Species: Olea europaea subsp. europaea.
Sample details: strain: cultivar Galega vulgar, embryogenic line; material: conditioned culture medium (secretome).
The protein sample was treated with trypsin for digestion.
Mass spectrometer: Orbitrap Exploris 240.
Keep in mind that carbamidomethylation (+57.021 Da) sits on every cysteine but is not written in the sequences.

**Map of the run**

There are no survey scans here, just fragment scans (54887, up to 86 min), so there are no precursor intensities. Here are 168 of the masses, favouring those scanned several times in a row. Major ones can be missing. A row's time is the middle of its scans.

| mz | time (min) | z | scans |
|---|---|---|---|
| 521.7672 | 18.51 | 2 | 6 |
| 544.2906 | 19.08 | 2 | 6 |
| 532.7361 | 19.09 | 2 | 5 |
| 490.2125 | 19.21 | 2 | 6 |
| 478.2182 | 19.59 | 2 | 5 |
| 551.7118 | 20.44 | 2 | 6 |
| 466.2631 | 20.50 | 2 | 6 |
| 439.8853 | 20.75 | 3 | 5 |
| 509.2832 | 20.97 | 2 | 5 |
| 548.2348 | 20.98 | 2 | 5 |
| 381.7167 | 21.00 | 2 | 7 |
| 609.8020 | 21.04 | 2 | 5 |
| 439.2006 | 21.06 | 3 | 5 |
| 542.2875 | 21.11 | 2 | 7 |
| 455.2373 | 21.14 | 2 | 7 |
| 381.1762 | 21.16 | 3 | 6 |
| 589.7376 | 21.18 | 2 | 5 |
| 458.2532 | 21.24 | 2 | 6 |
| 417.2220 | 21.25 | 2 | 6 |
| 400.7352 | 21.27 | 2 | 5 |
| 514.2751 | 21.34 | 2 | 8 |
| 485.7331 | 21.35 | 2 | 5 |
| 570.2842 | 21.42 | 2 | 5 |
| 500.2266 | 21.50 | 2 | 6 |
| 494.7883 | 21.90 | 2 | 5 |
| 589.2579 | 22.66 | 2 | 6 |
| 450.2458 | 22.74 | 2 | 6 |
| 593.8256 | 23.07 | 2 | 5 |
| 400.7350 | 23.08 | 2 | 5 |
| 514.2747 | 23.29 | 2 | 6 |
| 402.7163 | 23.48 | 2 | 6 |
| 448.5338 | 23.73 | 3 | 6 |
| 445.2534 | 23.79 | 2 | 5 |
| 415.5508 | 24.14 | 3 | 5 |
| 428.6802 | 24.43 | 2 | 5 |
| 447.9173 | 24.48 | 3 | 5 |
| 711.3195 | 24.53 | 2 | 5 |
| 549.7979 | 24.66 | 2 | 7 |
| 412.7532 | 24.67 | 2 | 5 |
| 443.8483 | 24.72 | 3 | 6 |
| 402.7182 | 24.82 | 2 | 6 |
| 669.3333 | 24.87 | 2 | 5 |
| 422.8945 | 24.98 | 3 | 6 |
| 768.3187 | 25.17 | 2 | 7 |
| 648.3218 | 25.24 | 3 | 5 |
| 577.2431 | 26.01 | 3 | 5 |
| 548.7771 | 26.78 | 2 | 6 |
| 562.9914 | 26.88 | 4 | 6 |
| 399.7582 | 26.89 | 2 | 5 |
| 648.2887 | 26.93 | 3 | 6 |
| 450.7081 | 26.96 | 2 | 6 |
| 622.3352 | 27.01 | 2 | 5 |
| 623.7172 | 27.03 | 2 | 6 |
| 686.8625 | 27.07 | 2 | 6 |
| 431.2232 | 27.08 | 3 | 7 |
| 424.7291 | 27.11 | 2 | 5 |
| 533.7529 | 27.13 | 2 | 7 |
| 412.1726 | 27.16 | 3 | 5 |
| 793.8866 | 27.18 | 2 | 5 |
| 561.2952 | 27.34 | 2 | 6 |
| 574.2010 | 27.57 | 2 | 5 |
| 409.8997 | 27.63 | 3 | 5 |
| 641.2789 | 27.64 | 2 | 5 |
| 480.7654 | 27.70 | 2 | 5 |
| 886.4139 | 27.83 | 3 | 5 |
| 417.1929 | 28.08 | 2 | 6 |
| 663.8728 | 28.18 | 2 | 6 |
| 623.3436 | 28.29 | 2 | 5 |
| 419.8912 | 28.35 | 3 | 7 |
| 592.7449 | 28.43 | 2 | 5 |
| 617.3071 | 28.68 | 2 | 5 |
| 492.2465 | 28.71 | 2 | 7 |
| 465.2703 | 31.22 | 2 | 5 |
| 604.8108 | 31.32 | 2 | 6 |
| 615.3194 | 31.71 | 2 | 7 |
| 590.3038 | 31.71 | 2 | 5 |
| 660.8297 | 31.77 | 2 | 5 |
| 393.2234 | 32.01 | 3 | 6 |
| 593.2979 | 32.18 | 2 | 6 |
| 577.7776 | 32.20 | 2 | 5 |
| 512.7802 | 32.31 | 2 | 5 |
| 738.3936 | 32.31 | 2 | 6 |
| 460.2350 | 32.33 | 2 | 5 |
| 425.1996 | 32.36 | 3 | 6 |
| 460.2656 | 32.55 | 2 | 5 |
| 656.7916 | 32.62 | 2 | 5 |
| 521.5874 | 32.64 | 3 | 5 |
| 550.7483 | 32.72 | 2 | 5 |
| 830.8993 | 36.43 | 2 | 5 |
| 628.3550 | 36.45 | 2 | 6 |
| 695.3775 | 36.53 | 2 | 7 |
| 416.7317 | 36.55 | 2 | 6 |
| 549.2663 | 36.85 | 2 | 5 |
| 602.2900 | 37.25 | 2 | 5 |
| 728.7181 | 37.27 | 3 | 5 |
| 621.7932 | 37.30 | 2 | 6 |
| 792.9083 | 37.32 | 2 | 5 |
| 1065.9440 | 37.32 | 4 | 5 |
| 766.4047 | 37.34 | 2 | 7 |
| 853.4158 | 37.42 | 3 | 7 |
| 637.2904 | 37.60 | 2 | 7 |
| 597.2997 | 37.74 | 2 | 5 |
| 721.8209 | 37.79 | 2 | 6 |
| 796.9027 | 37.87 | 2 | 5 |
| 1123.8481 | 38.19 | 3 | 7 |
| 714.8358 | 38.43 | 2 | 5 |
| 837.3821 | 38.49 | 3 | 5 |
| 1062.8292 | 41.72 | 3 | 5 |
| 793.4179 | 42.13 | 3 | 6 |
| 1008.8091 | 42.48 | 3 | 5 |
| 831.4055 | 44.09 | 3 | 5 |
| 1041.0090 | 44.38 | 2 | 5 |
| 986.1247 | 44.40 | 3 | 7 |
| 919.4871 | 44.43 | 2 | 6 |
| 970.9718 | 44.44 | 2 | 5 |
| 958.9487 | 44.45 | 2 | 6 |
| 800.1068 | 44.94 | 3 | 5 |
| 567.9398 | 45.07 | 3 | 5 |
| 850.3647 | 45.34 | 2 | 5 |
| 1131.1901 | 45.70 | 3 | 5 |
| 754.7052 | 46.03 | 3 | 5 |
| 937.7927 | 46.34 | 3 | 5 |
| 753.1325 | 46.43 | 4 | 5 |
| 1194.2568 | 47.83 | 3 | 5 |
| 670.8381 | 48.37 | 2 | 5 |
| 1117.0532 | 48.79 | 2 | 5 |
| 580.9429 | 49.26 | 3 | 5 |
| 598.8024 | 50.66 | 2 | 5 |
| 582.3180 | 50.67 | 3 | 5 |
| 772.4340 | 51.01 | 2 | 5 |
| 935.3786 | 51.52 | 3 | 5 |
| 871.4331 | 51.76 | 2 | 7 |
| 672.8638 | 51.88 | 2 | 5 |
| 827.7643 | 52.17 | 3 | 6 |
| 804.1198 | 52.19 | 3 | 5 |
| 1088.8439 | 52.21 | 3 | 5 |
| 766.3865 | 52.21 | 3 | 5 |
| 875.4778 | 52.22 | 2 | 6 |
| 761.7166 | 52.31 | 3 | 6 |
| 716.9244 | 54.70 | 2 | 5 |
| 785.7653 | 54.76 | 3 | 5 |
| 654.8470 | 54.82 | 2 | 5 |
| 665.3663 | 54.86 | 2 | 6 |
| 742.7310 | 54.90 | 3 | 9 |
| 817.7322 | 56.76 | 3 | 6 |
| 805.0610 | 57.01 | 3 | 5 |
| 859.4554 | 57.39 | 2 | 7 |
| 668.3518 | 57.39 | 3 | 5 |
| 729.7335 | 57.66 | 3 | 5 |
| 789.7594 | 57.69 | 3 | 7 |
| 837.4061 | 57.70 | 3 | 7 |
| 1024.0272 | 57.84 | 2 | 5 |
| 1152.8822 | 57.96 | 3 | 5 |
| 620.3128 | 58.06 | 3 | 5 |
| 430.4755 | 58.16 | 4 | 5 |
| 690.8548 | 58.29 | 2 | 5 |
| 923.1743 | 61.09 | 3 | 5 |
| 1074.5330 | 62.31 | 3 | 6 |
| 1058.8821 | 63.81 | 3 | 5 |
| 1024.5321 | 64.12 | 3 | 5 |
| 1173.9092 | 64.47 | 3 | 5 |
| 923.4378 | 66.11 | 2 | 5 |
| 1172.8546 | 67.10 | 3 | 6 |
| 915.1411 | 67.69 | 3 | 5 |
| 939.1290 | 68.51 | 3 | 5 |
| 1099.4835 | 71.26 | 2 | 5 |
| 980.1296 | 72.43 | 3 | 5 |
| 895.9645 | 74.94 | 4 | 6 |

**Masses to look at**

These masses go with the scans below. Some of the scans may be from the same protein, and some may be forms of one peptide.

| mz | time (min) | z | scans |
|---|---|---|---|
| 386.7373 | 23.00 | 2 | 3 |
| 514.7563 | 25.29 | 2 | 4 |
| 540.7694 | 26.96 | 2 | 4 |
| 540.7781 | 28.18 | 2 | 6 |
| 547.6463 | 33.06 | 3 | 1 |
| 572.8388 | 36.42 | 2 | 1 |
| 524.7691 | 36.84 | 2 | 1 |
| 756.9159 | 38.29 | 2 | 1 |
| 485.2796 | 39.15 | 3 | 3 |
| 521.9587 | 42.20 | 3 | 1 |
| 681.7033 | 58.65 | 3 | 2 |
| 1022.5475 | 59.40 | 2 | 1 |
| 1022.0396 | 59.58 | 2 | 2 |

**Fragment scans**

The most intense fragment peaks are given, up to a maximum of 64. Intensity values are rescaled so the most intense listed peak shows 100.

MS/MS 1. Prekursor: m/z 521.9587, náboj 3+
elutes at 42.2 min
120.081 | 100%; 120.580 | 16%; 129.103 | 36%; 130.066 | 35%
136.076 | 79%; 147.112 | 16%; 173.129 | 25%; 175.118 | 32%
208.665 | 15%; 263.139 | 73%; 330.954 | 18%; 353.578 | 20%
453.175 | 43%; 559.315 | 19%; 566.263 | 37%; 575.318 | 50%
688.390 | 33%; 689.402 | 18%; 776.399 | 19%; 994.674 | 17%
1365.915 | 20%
Peptide call: ADHEIPLVLSAELR selected as M+1
Confidence: highly likely
What each peak is:
120.081 | 100% <unassigned>; 120.580 | 16% <unassigned>; 129.103 | 36% <unassigned>; 130.066 | 35% <unassigned>
136.076 | 79% <unassigned>; 147.112 | 16% <unassigned>; 173.129 | 25% <unassigned>; 175.118 | 32% <y1>
208.665 | 15% <unassigned>; 263.139 | 73% <unassigned>; 330.954 | 18% <unassigned>; 353.578 | 20% <unassigned>
453.175 | 43% <b4>; 559.315 | 19% <unassigned>; 566.263 | 37% <b5>; 575.318 | 50% <y5>
688.390 | 33% <y6>; 689.402 | 18% <unassigned>; 776.399 | 19% <b7>; 994.674 | 17% <unassigned>
1365.915 | 20% <unassigned>

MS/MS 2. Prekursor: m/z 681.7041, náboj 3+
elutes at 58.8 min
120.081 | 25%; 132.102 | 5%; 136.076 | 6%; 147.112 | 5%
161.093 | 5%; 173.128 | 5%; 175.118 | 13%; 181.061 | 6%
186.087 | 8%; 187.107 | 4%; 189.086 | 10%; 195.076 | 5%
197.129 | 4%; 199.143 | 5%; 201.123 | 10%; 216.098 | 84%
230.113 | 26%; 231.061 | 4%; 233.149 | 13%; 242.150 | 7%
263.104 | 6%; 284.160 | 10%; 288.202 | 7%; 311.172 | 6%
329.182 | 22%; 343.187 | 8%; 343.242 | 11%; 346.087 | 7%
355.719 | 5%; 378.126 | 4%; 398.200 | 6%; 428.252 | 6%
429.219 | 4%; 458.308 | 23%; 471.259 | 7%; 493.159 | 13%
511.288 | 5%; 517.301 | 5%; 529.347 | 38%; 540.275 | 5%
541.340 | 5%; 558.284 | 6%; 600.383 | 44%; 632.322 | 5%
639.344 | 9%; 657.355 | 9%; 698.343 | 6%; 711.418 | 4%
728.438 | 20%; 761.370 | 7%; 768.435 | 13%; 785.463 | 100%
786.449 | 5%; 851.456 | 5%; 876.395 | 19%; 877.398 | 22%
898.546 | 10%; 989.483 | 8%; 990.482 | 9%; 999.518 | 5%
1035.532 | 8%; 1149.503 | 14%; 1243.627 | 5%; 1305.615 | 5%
Peptide call: LGSAIVVVSDLIDEDSSPVK
Confidence: highly likely
What each peak is:
120.081 | 25% <unassigned>; 132.102 | 5% <unassigned>; 136.076 | 6% <unassigned>; 147.112 | 5% <y1>
161.093 | 5% <unassigned>; 173.128 | 5% <unassigned>; 175.118 | 13% <unassigned>; 181.061 | 6% <unassigned>
186.087 | 8% <unassigned>; 187.107 | 4% <unassigned>; 189.086 | 10% <unassigned>; 195.076 | 5% <unassigned>
197.129 | 4% <unassigned>; 199.143 | 5% <unassigned>; 201.123 | 10% <unassigned>; 216.098 | 84% <unassigned>
230.113 | 26% <unassigned>; 231.061 | 4% <unassigned>; 233.149 | 13% <unassigned>; 242.150 | 7% <unassigned>
263.104 | 6% <unassigned>; 284.160 | 10% <unassigned>; 288.202 | 7% <unassigned>; 311.172 | 6% <b4-H2O>
329.182 | 22% <b4>; 343.187 | 8% <unassigned>; 343.242 | 11% <unassigned>; 346.087 | 7% <unassigned>
355.719 | 5% <unassigned>; 378.126 | 4% <unassigned>; 398.200 | 6% <unassigned>; 428.252 | 6% <unassigned>
429.219 | 4% <unassigned>; 458.308 | 23% <unassigned>; 471.259 | 7% <unassigned>; 493.159 | 13% <unassigned>
511.288 | 5% <unassigned>; 517.301 | 5% <y5>; 529.347 | 38% <unassigned>; 540.275 | 5% <unassigned>
541.340 | 5% <b6>; 558.284 | 6% <unassigned>; 600.383 | 44% <unassigned>; 632.322 | 5% <y6>
639.344 | 9% <unassigned>; 657.355 | 9% <unassigned>; 698.343 | 6% <unassigned>; 711.418 | 4% <unassigned>
728.438 | 20% <unassigned>; 761.370 | 7% <y7>; 768.435 | 13% <unassigned>; 785.463 | 100% <unassigned>
786.449 | 5% <unassigned>; 851.456 | 5% <unassigned>; 876.395 | 19% <y8>; 877.398 | 22% <unassigned>
898.546 | 10% <unassigned>; 989.483 | 8% <y9>; 990.482 | 9% <y9 isotope>; 999.518 | 5% <unassigned>
1035.532 | 8% <unassigned>; 1149.503 | 14% <unassigned>; 1243.627 | 5% <unassigned>; 1305.615 | 5% <unassigned>

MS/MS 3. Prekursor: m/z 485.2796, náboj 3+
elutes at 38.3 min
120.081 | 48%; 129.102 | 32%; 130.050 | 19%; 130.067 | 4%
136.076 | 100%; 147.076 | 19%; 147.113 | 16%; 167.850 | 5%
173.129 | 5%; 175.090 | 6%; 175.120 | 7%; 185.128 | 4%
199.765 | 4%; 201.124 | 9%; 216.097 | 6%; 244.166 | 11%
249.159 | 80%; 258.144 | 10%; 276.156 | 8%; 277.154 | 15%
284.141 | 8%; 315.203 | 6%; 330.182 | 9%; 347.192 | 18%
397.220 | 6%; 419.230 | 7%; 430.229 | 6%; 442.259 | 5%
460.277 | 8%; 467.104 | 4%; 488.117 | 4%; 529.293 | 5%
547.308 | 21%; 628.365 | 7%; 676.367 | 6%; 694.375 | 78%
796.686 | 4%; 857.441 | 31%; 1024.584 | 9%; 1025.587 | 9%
Peptide call: MAVKPWLVVDAPK
Confidence: highly likely
What each peak is:
120.081 | 48% <unassigned>; 129.102 | 32% <y1-H2O>; 130.050 | 19% <unassigned>; 130.067 | 4% <unassigned>
136.076 | 100% <unassigned>; 147.076 | 19% <unassigned>; 147.113 | 16% <y1>; 167.850 | 5% <unassigned>
173.129 | 5% <unassigned>; 175.090 | 6% <a2>; 175.120 | 7% <unassigned>; 185.128 | 4% <unassigned>
199.765 | 4% <unassigned>; 201.124 | 9% <unassigned>; 216.097 | 6% <unassigned>; 244.166 | 11% <y2>
249.159 | 80% <unassigned>; 258.144 | 10% <unassigned>; 276.156 | 8% <unassigned>; 277.154 | 15% <unassigned>
284.141 | 8% <b3-H2O>; 315.203 | 6% <y3>; 330.182 | 9% <unassigned>; 347.192 | 18% <unassigned>
397.220 | 6% <unassigned>; 419.230 | 7% <unassigned>; 430.229 | 6% <y4>; 442.259 | 5% <unassigned>
460.277 | 8% <unassigned>; 467.104 | 4% <unassigned>; 488.117 | 4% <unassigned>; 529.293 | 5% <y5>
547.308 | 21% <unassigned>; 628.365 | 7% <y6>; 676.367 | 6% <unassigned>; 694.375 | 78% <unassigned>
796.686 | 4% <unassigned>; 857.441 | 31% <unassigned>; 1024.584 | 9% <b9>; 1025.587 | 9% <b9 isotope>

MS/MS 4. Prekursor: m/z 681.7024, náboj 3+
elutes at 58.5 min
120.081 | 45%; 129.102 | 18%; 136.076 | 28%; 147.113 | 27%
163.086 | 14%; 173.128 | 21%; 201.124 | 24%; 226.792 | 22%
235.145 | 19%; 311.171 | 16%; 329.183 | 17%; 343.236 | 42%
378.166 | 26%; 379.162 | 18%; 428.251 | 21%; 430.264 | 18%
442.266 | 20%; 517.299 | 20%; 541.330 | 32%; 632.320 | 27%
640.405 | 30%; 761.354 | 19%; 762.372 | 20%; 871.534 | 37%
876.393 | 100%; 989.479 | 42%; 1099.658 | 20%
The same precursor as scan 2 and at about the same time. Recurring here: scan 2's b4, b6, y1, y5, y6, y7, y8 and y9.
Peptide call: LGSAIVVVSDLIDEDSSPVK
Confidence: almost certain
What each peak is:
120.081 | 45% <unassigned>; 129.102 | 18% <y1-H2O>; 136.076 | 28% <unassigned>; 147.113 | 27% <y1>
163.086 | 14% <unassigned>; 173.128 | 21% <unassigned>; 201.124 | 24% <unassigned>; 226.792 | 22% <unassigned>
235.145 | 19% <unassigned>; 311.171 | 16% <b4-H2O>; 329.183 | 17% <b4>; 343.236 | 42% <y3>
378.166 | 26% <unassigned>; 379.162 | 18% <unassigned>; 428.251 | 21% <unassigned>; 430.264 | 18% <y4>
442.266 | 20% <b5>; 517.299 | 20% <y5>; 541.330 | 32% <b6>; 632.320 | 27% <y6>
640.405 | 30% <b7>; 761.354 | 19% <y7>; 762.372 | 20% <unassigned>; 871.534 | 37% <unassigned>
876.393 | 100% <y8>; 989.479 | 42% <y9>; 1099.658 | 20% <unassigned>

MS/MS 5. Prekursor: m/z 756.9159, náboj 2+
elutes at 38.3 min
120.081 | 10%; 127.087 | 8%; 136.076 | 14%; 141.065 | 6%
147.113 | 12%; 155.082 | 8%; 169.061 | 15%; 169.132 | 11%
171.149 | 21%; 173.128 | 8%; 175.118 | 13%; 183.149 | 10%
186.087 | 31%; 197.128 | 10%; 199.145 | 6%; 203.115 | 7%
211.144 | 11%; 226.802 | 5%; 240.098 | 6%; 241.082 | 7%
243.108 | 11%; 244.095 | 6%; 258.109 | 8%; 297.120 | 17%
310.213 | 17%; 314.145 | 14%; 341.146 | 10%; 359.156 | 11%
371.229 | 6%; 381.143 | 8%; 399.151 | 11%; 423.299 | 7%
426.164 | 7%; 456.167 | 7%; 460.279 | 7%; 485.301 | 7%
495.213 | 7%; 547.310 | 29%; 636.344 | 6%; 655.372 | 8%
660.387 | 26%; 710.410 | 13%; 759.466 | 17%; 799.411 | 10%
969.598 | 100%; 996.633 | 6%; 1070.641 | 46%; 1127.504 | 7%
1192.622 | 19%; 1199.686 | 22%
Peptide call: ANQETPLVLSAELK
Confidence: almost certain
What each peak is:
120.081 | 10% <unassigned>; 127.087 | 8% <unassigned>; 136.076 | 14% <unassigned>; 141.065 | 6% <unassigned>
147.113 | 12% <y1>; 155.082 | 8% <unassigned>; 169.061 | 15% <b2-NH3>; 169.132 | 11% <unassigned>
171.149 | 21% <unassigned>; 173.128 | 8% <unassigned>; 175.118 | 13% <unassigned>; 183.149 | 10% <internal-PL-CO>
186.087 | 31% <b2>; 197.128 | 10% <unassigned>; 199.145 | 6% <unassigned>; 203.115 | 7% <unassigned>
211.144 | 11% <internal-PL>; 226.802 | 5% <unassigned>; 240.098 | 6% <internal-QE-H2O>; 241.082 | 7% <unassigned>
243.108 | 11% <internal-NQ>; 244.095 | 6% <unassigned>; 258.109 | 8% <internal-QE>; 297.120 | 17% <b3-NH3>
310.213 | 17% <internal-PLV>; 314.145 | 14% <b3>; 341.146 | 10% <internal-QET-H2O>; 359.156 | 11% <internal-QET>
371.229 | 6% <y3-H2O>; 381.143 | 8% <unassigned>; 399.151 | 11% <unassigned>; 423.299 | 7% <internal-PLVL>
426.164 | 7% <b4-NH3>; 456.167 | 7% <unassigned>; 460.279 | 7% <y4>; 485.301 | 7% <y9^2+>
495.213 | 7% <unassigned>; 547.310 | 29% <y5>; 636.344 | 6% <unassigned>; 655.372 | 8% <y12-H2O^2+>
660.387 | 26% <y6>; 710.410 | 13% <unassigned>; 759.466 | 17% <y7>; 799.411 | 10% <unassigned>
969.598 | 100% <y9>; 996.633 | 6% <unassigned>; 1070.641 | 46% <y10>; 1127.504 | 7% <unassigned>
1192.622 | 19% <unassigned>; 1199.686 | 22% <y11>

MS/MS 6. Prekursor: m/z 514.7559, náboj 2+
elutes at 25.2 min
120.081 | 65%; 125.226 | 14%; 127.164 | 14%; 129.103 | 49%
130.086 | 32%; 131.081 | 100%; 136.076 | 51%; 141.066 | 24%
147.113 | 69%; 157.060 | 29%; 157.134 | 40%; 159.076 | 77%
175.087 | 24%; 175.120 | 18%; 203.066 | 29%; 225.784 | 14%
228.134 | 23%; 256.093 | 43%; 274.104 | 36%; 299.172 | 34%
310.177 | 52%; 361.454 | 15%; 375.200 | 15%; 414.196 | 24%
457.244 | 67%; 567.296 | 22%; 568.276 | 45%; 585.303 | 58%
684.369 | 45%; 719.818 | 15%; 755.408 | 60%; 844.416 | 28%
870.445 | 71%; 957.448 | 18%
Peptide call: ASDAVQFYK
Confidence: almost certain
What each peak is:
120.081 | 65% <imm. F>; 125.226 | 14% <unassigned>; 127.164 | 14% <unassigned>; 129.103 | 49% <y1-H2O>
130.086 | 32% <y1-NH3>; 131.081 | 100% <a2>; 136.076 | 51% <imm. Y>; 141.066 | 24% <b2-H2O>
147.113 | 69% <y1>; 157.060 | 29% <unassigned>; 157.134 | 40% <unassigned>; 159.076 | 77% <b2>
175.087 | 24% <unassigned>; 175.120 | 18% <unassigned>; 203.066 | 29% <internal-SD>; 225.784 | 14% <unassigned>
228.134 | 23% <internal-VQ>; 256.093 | 43% <b3-H2O>; 274.104 | 36% <b3>; 299.172 | 34% <internal-AVQ>
310.177 | 52% <y2>; 361.454 | 15% <unassigned>; 375.200 | 15% <internal-VQF>; 414.196 | 24% <internal-DAVQ>
457.244 | 67% <y3>; 567.296 | 22% <y4-H2O>; 568.276 | 45% <y4-NH3>; 585.303 | 58% <y4>
684.369 | 45% <y5>; 719.818 | 15% <unassigned>; 755.408 | 60% <y6>; 844.416 | 28% <unassigned>
870.445 | 71% <unassigned>; 957.448 | 18% <unassigned>

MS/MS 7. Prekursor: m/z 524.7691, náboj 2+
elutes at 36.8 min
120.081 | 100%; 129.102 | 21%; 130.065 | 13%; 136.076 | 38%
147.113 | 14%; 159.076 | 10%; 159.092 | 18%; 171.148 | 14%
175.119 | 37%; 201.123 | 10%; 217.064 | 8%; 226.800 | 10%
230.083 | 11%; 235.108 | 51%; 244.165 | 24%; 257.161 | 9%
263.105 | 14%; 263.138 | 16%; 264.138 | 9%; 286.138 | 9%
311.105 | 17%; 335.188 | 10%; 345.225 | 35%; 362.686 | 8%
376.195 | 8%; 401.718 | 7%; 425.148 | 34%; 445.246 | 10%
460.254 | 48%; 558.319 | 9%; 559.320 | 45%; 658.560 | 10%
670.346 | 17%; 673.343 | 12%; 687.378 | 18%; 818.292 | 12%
Peptide call: DFLDISNPK
Confidence: highly likely
What each peak is:
120.081 | 100% <imm. F>; 129.102 | 21% <y1-H2O>; 130.065 | 13% <unassigned>; 136.076 | 38% <unassigned>
147.113 | 14% <y1>; 159.076 | 10% <unassigned>; 159.092 | 18% <unassigned>; 171.148 | 14% <unassigned>
175.119 | 37% <unassigned>; 201.123 | 10% <unassigned>; 217.064 | 8% <unassigned>; 226.800 | 10% <unassigned>
230.083 | 11% <unassigned>; 235.108 | 51% <a2>; 244.165 | 24% <y2>; 257.161 | 9% <unassigned>
263.105 | 14% <b2>; 263.138 | 16% <unassigned>; 264.138 | 9% <unassigned>; 286.138 | 9% <unassigned>
311.105 | 17% <unassigned>; 335.188 | 10% <unassigned>; 345.225 | 35% <unassigned>; 362.686 | 8% <unassigned>
376.195 | 8% <unassigned>; 401.718 | 7% <unassigned>; 425.148 | 34% <unassigned>; 445.246 | 10% <y4>
460.254 | 48% <unassigned>; 558.319 | 9% <y5>; 559.320 | 45% <unassigned>; 658.560 | 10% <unassigned>
670.346 | 17% <unassigned>; 673.343 | 12% <y6>; 687.378 | 18% <unassigned>; 818.292 | 12% <unassigned>

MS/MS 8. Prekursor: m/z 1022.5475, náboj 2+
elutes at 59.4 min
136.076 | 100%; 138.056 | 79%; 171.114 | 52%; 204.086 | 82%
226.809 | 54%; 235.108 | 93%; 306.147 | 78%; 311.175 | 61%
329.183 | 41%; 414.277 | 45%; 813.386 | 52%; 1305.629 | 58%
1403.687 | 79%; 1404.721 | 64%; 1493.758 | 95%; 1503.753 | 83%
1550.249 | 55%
Peptide call: LGSAIVVVSDLIDEDSSPVK selected as M+1
Confidence: about even
What each peak is:
136.076 | 100% <unassigned>; 138.056 | 79% <unassigned>; 171.114 | 52% <b2>; 204.086 | 82% <unassigned>
226.809 | 54% <unassigned>; 235.108 | 93% <unassigned>; 306.147 | 78% <unassigned>; 311.175 | 61% <b4-H2O>
329.183 | 41% <b4>; 414.277 | 45% <unassigned>; 813.386 | 52% <unassigned>; 1305.629 | 58% <unassigned>
1403.687 | 79% <y13>; 1404.721 | 64% <unassigned>; 1493.758 | 95% <unassigned>; 1503.753 | 83% <unassigned>
1550.249 | 55% <unassigned>

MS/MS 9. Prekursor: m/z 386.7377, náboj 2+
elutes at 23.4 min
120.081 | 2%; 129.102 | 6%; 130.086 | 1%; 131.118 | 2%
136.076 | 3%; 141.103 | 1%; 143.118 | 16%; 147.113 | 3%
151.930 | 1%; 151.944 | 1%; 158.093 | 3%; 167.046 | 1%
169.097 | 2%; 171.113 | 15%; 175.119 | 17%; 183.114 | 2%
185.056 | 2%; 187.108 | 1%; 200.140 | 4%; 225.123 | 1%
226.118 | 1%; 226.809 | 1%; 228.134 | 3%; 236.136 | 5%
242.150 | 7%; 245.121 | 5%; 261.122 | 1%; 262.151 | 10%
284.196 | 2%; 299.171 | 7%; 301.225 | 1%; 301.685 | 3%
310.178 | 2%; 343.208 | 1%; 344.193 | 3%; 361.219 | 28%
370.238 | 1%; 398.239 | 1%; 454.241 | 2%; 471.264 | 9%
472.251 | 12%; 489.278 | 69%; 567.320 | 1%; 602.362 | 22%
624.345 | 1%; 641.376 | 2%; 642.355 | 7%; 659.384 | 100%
Peptide call: LGIQVSR
Confidence: highly likely
What each peak is:
120.081 | 2% <unassigned>; 129.102 | 6% <unassigned>; 130.086 | 1% <unassigned>; 131.118 | 2% <unassigned>
136.076 | 3% <unassigned>; 141.103 | 1% <unassigned>; 143.118 | 16% <a2>; 147.113 | 3% <unassigned>
151.930 | 1% <unassigned>; 151.944 | 1% <unassigned>; 158.093 | 3% <y1-NH3>; 167.046 | 1% <unassigned>
169.097 | 2% <internal-VS-H2O>; 171.113 | 15% <b2>; 175.119 | 17% <y1>; 183.114 | 2% <unassigned>
185.056 | 2% <unassigned>; 187.108 | 1% <internal-VS>; 200.140 | 4% <internal-QV-CO>; 225.123 | 1% <unassigned>
226.118 | 1% <unassigned>; 226.809 | 1% <unassigned>; 228.134 | 3% <internal-QV>; 236.136 | 5% <y4-H2O^2+>
242.150 | 7% <internal-IQ>; 245.121 | 5% <unassigned>; 261.122 | 1% <unassigned>; 262.151 | 10% <y2>
284.196 | 2% <b3>; 299.171 | 7% <internal-GIQ>; 301.225 | 1% <unassigned>; 301.685 | 3% <y5^2+>
310.178 | 2% <unassigned>; 343.208 | 1% <y3-H2O>; 344.193 | 3% <y3-NH3>; 361.219 | 28% <y3>
370.238 | 1% <unassigned>; 398.239 | 1% <internal-GIQV>; 454.241 | 2% <unassigned>; 471.264 | 9% <y4-H2O>
472.251 | 12% <y4-NH3>; 489.278 | 69% <y4>; 567.320 | 1% <unassigned>; 602.362 | 22% <y5>
624.345 | 1% <unassigned>; 641.376 | 2% <y6-H2O>; 642.355 | 7% <y6-NH3>; 659.384 | 100% <y6>

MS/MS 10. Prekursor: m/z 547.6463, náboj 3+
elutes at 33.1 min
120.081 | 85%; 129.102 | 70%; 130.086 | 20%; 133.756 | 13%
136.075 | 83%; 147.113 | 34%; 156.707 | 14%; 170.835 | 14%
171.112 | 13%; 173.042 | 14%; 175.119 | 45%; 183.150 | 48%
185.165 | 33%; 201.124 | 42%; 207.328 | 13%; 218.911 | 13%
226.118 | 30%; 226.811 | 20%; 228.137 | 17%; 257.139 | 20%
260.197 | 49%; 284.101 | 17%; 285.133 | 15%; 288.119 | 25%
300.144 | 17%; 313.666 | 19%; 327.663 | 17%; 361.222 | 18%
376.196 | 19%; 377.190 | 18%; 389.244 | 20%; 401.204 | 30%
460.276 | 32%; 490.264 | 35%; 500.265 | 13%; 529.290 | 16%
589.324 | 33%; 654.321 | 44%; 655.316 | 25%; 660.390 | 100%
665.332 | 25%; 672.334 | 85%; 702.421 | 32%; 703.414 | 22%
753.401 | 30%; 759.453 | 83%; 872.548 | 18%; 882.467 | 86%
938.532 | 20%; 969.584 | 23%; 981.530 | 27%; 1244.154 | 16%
Against scan 5, the neutral mass is about 128.10 Da heavier. The peaks in common include scan 5's y1, y4, y6, y7 and y9.
Peptide call: KANQETPLVLSAELK
Confidence: almost certain
What each peak is:
120.081 | 85% <unassigned>; 129.102 | 70% <y1-H2O>; 130.086 | 20% <y1-NH3>; 133.756 | 13% <unassigned>
136.075 | 83% <unassigned>; 147.113 | 34% <y1>; 156.707 | 14% <unassigned>; 170.835 | 14% <unassigned>
171.112 | 13% <unassigned>; 173.042 | 14% <unassigned>; 175.119 | 45% <unassigned>; 183.150 | 48% <unassigned>
185.165 | 33% <unassigned>; 201.124 | 42% <internal-LS>; 207.328 | 13% <unassigned>; 218.911 | 13% <unassigned>
226.118 | 30% <unassigned>; 226.811 | 20% <unassigned>; 228.137 | 17% <unassigned>; 257.139 | 20% <unassigned>
260.197 | 49% <y2>; 284.101 | 17% <unassigned>; 285.133 | 15% <unassigned>; 288.119 | 25% <internal-SAE>
300.144 | 17% <unassigned>; 313.666 | 19% <unassigned>; 327.663 | 17% <b6-H2O^2+>; 361.222 | 18% <unassigned>
376.196 | 19% <b7-H2O^2+>; 377.190 | 18% <unassigned>; 389.244 | 20% <y3>; 401.204 | 30% <internal-LSAE>
460.276 | 32% <y4>; 490.264 | 35% <unassigned>; 500.265 | 13% <unassigned>; 529.290 | 16% <y5-H2O>
589.324 | 33% <unassigned>; 654.321 | 44% <b6-H2O>; 655.316 | 25% <b6-NH3>; 660.390 | 100% <y6>
665.332 | 25% <unassigned>; 672.334 | 85% <b6>; 702.421 | 32% <unassigned>; 703.414 | 22% <unassigned>
753.401 | 30% <unassigned>; 759.453 | 83% <y7>; 872.548 | 18% <y8>; 882.467 | 86% <b8>
938.532 | 20% <unassigned>; 969.584 | 23% <y9>; 981.530 | 27% <b9>; 1244.154 | 16% <unassigned>

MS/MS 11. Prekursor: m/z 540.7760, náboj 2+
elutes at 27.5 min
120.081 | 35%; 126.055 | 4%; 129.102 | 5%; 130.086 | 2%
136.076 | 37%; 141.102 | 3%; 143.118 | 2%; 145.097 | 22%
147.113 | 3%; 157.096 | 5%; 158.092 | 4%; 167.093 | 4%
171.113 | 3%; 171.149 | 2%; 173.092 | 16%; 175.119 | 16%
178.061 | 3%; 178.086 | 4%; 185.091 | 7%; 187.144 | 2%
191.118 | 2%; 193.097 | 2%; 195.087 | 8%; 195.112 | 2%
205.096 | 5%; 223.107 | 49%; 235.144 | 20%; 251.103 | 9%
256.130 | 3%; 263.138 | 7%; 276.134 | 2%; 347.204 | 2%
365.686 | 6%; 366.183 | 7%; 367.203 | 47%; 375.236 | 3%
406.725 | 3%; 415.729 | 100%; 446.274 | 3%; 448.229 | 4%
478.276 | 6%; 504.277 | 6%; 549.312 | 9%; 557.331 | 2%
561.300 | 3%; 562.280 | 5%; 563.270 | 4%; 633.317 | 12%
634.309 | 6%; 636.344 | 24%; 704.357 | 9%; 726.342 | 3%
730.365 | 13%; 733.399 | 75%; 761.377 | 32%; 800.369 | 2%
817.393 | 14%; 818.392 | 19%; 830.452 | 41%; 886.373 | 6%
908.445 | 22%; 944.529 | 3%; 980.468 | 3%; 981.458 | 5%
Peptide call: TAFGAEELSR
Confidence: highly likely
What each peak is:
120.081 | 35% <imm. F>; 126.055 | 4% <unassigned>; 129.102 | 5% <unassigned>; 130.086 | 2% <unassigned>
136.076 | 37% <unassigned>; 141.102 | 3% <unassigned>; 143.118 | 2% <unassigned>; 145.097 | 22% <a2>
147.113 | 3% <unassigned>; 157.096 | 5% <unassigned>; 158.092 | 4% <y1-NH3>; 167.093 | 4% <unassigned>
171.113 | 3% <unassigned>; 171.149 | 2% <unassigned>; 173.092 | 16% <b2>; 175.119 | 16% <y1>
178.061 | 3% <unassigned>; 178.086 | 4% <unassigned>; 185.091 | 7% <unassigned>; 187.144 | 2% <unassigned>
191.118 | 2% <unassigned>; 193.097 | 2% <unassigned>; 195.087 | 8% <unassigned>; 195.112 | 2% <unassigned>
205.096 | 5% <unassigned>; 223.107 | 49% <unassigned>; 235.144 | 20% <unassigned>; 251.103 | 9% <unassigned>
256.130 | 3% <unassigned>; 263.138 | 7% <unassigned>; 276.134 | 2% <internal-AFG>; 347.204 | 2% <unassigned>
365.686 | 6% <unassigned>; 366.183 | 7% <unassigned>; 367.203 | 47% <unassigned>; 375.236 | 3% <y3>
406.725 | 3% <unassigned>; 415.729 | 100% <unassigned>; 446.274 | 3% <unassigned>; 448.229 | 4% <unassigned>
478.276 | 6% <unassigned>; 504.277 | 6% <y4>; 549.312 | 9% <unassigned>; 557.331 | 2% <unassigned>
561.300 | 3% <unassigned>; 562.280 | 5% <unassigned>; 563.270 | 4% <unassigned>; 633.317 | 12% <y5>
634.309 | 6% <unassigned>; 636.344 | 24% <unassigned>; 704.357 | 9% <y6>; 726.342 | 3% <unassigned>
730.365 | 13% <unassigned>; 733.399 | 75% <unassigned>; 761.377 | 32% <y7>; 800.369 | 2% <unassigned>
817.393 | 14% <unassigned>; 818.392 | 19% <unassigned>; 830.452 | 41% <unassigned>; 886.373 | 6% <unassigned>
908.445 | 22% <y8>; 944.529 | 3% <unassigned>; 980.468 | 3% <unassigned>; 981.458 | 5% <unassigned>

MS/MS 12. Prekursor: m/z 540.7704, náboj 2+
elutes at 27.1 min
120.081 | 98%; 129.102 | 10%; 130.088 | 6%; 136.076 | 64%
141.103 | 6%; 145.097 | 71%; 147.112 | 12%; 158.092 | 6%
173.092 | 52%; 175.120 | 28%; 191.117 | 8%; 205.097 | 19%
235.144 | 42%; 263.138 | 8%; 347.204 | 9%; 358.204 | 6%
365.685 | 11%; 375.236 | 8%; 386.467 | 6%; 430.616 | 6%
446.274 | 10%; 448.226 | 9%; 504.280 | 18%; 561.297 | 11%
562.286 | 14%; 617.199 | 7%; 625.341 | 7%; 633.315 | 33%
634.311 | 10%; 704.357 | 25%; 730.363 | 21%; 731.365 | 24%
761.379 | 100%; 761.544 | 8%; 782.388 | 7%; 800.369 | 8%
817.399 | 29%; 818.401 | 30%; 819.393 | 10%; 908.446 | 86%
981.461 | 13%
The same precursor as scan 11 and at about the same time. Recurring here: scan 11's b2, y1, y3, y4, y5, y6, y7 and y8.
Peptide call: TAFGAEELSR
Confidence: almost certain
What each peak is:
120.081 | 98% <imm. F>; 129.102 | 10% <unassigned>; 130.088 | 6% <unassigned>; 136.076 | 64% <unassigned>
141.103 | 6% <unassigned>; 145.097 | 71% <a2>; 147.112 | 12% <unassigned>; 158.092 | 6% <y1-NH3>
173.092 | 52% <b2>; 175.120 | 28% <y1>; 191.117 | 8% <unassigned>; 205.097 | 19% <internal-FG>
235.144 | 42% <unassigned>; 263.138 | 8% <unassigned>; 347.204 | 9% <unassigned>; 358.204 | 6% <y3-NH3>
365.685 | 11% <unassigned>; 375.236 | 8% <y3>; 386.467 | 6% <unassigned>; 430.616 | 6% <unassigned>
446.274 | 10% <unassigned>; 448.226 | 9% <b5>; 504.280 | 18% <y4>; 561.297 | 11% <unassigned>
562.286 | 14% <unassigned>; 617.199 | 7% <unassigned>; 625.341 | 7% <unassigned>; 633.315 | 33% <y5>
634.311 | 10% <unassigned>; 704.357 | 25% <y6>; 730.363 | 21% <unassigned>; 731.365 | 24% <unassigned>
761.379 | 100% <y7>; 761.544 | 8% <unassigned>; 782.388 | 7% <unassigned>; 800.369 | 8% <unassigned>
817.399 | 29% <unassigned>; 818.401 | 30% <unassigned>; 819.393 | 10% <b8>; 908.446 | 86% <y8>
981.461 | 13% <unassigned>

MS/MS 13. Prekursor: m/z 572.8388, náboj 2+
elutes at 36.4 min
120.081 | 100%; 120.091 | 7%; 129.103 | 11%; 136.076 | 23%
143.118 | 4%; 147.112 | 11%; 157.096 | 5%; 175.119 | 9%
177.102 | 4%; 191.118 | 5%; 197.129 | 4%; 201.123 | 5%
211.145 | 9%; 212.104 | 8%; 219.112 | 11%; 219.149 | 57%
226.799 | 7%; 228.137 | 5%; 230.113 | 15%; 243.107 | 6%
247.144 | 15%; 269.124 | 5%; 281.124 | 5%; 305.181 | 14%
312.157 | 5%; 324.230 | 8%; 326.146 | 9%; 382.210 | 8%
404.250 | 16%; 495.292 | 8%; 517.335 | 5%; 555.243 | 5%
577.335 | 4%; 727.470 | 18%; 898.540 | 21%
Peptide call: FVGNPLLVTGK
Confidence: highly likely
What each peak is:
120.081 | 100% <imm. F>; 120.091 | 7% <unassigned>; 129.103 | 11% <y1-H2O>; 136.076 | 23% <unassigned>
143.118 | 4% <unassigned>; 147.112 | 11% <y1>; 157.096 | 5% <internal-VG>; 175.119 | 9% <unassigned>
177.102 | 4% <unassigned>; 191.118 | 5% <unassigned>; 197.129 | 4% <unassigned>; 201.123 | 5% <internal-VT>
211.145 | 9% <internal-PL>; 212.104 | 8% <internal-NP>; 219.112 | 11% <unassigned>; 219.149 | 57% <a2>
226.799 | 7% <unassigned>; 228.137 | 5% <unassigned>; 230.113 | 15% <unassigned>; 243.107 | 6% <unassigned>
247.144 | 15% <b2>; 269.124 | 5% <internal-GNP>; 281.124 | 5% <unassigned>; 305.181 | 14% <y3>
312.157 | 5% <unassigned>; 324.230 | 8% <internal-PLL>; 326.146 | 9% <unassigned>; 382.210 | 8% <internal-GNPL>
404.250 | 16% <y4>; 495.292 | 8% <unassigned>; 517.335 | 5% <y5>; 555.243 | 5% <unassigned>
577.335 | 4% <unassigned>; 727.470 | 18% <y7>; 898.540 | 21% <y9>

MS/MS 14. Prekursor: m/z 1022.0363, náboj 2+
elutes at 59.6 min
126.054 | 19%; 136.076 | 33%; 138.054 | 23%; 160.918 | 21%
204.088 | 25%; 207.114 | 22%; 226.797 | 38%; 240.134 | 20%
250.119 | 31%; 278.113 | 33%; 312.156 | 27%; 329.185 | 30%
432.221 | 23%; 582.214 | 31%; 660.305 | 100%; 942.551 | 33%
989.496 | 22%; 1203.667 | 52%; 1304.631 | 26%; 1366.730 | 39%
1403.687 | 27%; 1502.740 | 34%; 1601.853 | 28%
Peptide call: LGSAIVVVSDLIDEDSSPVK
Confidence: highly likely
What each peak is:
126.054 | 19% <unassigned>; 136.076 | 33% <unassigned>; 138.054 | 23% <unassigned>; 160.918 | 21% <unassigned>
204.088 | 25% <unassigned>; 207.114 | 22% <unassigned>; 226.797 | 38% <unassigned>; 240.134 | 20% <b3-H2O>
250.119 | 31% <unassigned>; 278.113 | 33% <unassigned>; 312.156 | 27% <unassigned>; 329.185 | 30% <b4>
432.221 | 23% <unassigned>; 582.214 | 31% <unassigned>; 660.305 | 100% <unassigned>; 942.551 | 33% <unassigned>
989.496 | 22% <y9>; 1203.667 | 52% <unassigned>; 1304.631 | 26% <y12>; 1366.730 | 39% <unassigned>
1403.687 | 27% <y13>; 1502.740 | 34% <y14>; 1601.853 | 28% <y15>

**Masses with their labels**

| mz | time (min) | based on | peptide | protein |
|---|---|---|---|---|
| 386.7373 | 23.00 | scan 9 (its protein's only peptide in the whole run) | LGIQVSR | Uncharacterized protein (A0A8S0S1D2) (rests on one peptide) |
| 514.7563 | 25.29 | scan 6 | ASDAVQFYK | Lactoylglutathione lyase glyoxalase I family (A0A8S0QBF4) |
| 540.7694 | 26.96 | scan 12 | TAFGAEELSR | Lactoylglutathione lyase glyoxalase I family (A0A8S0QBF4) |
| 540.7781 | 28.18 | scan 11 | TAFGAEELSR | Lactoylglutathione lyase glyoxalase I family (A0A8S0QBF4) |
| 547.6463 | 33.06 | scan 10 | KANQETPLVLSAELK | Lactoylglutathione lyase glyoxalase I family (A0A8S0QBF4) |
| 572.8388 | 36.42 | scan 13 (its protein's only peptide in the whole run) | FVGNPLLVTGK | Major pollen allergen Lol p 11-like (A0A8S0R3V8) (rests on one peptide) |
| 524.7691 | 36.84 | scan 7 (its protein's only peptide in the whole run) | DFLDISNPK | Ubiquitin fusion degradation 1 homolog isoform X1 (A0A8S0VPW3) (rests on one peptide) |
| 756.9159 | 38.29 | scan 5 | ANQETPLVLSAELK | Lactoylglutathione lyase glyoxalase I family (A0A8S0QBF4) |
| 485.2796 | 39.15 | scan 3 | MAVKPWLVVDAPK | Lactoylglutathione lyase glyoxalase I family (A0A8S0QBF4) |
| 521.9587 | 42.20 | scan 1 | ADHEIPLVLSAELR selected as M+1 | a variant or close relative of Lactoylglutathione lyase glyoxalase I family (A0A8S0QBF4) |
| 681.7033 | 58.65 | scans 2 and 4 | LGSAIVVVSDLIDEDSSPVK | Lactoylglutathione lyase glyoxalase I family (A0A8S0QBF4) |
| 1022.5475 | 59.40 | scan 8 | LGSAIVVVSDLIDEDSSPVK selected as M+1 (uncertain) | Lactoylglutathione lyase glyoxalase I family (A0A8S0QBF4), if the peptide is right |
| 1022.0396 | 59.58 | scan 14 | LGSAIVVVSDLIDEDSSPVK | Lactoylglutathione lyase glyoxalase I family (A0A8S0QBF4) |

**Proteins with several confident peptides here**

- Scans 1, 2, 3, 4, 5, 6, 10, 11, 12 and 14: 7 peptides of Lactoylglutathione lyase glyoxalase I family (OLEA9_A080498, A0A8S0QBF4) or of its close relatives. Scan 8 may belong here too.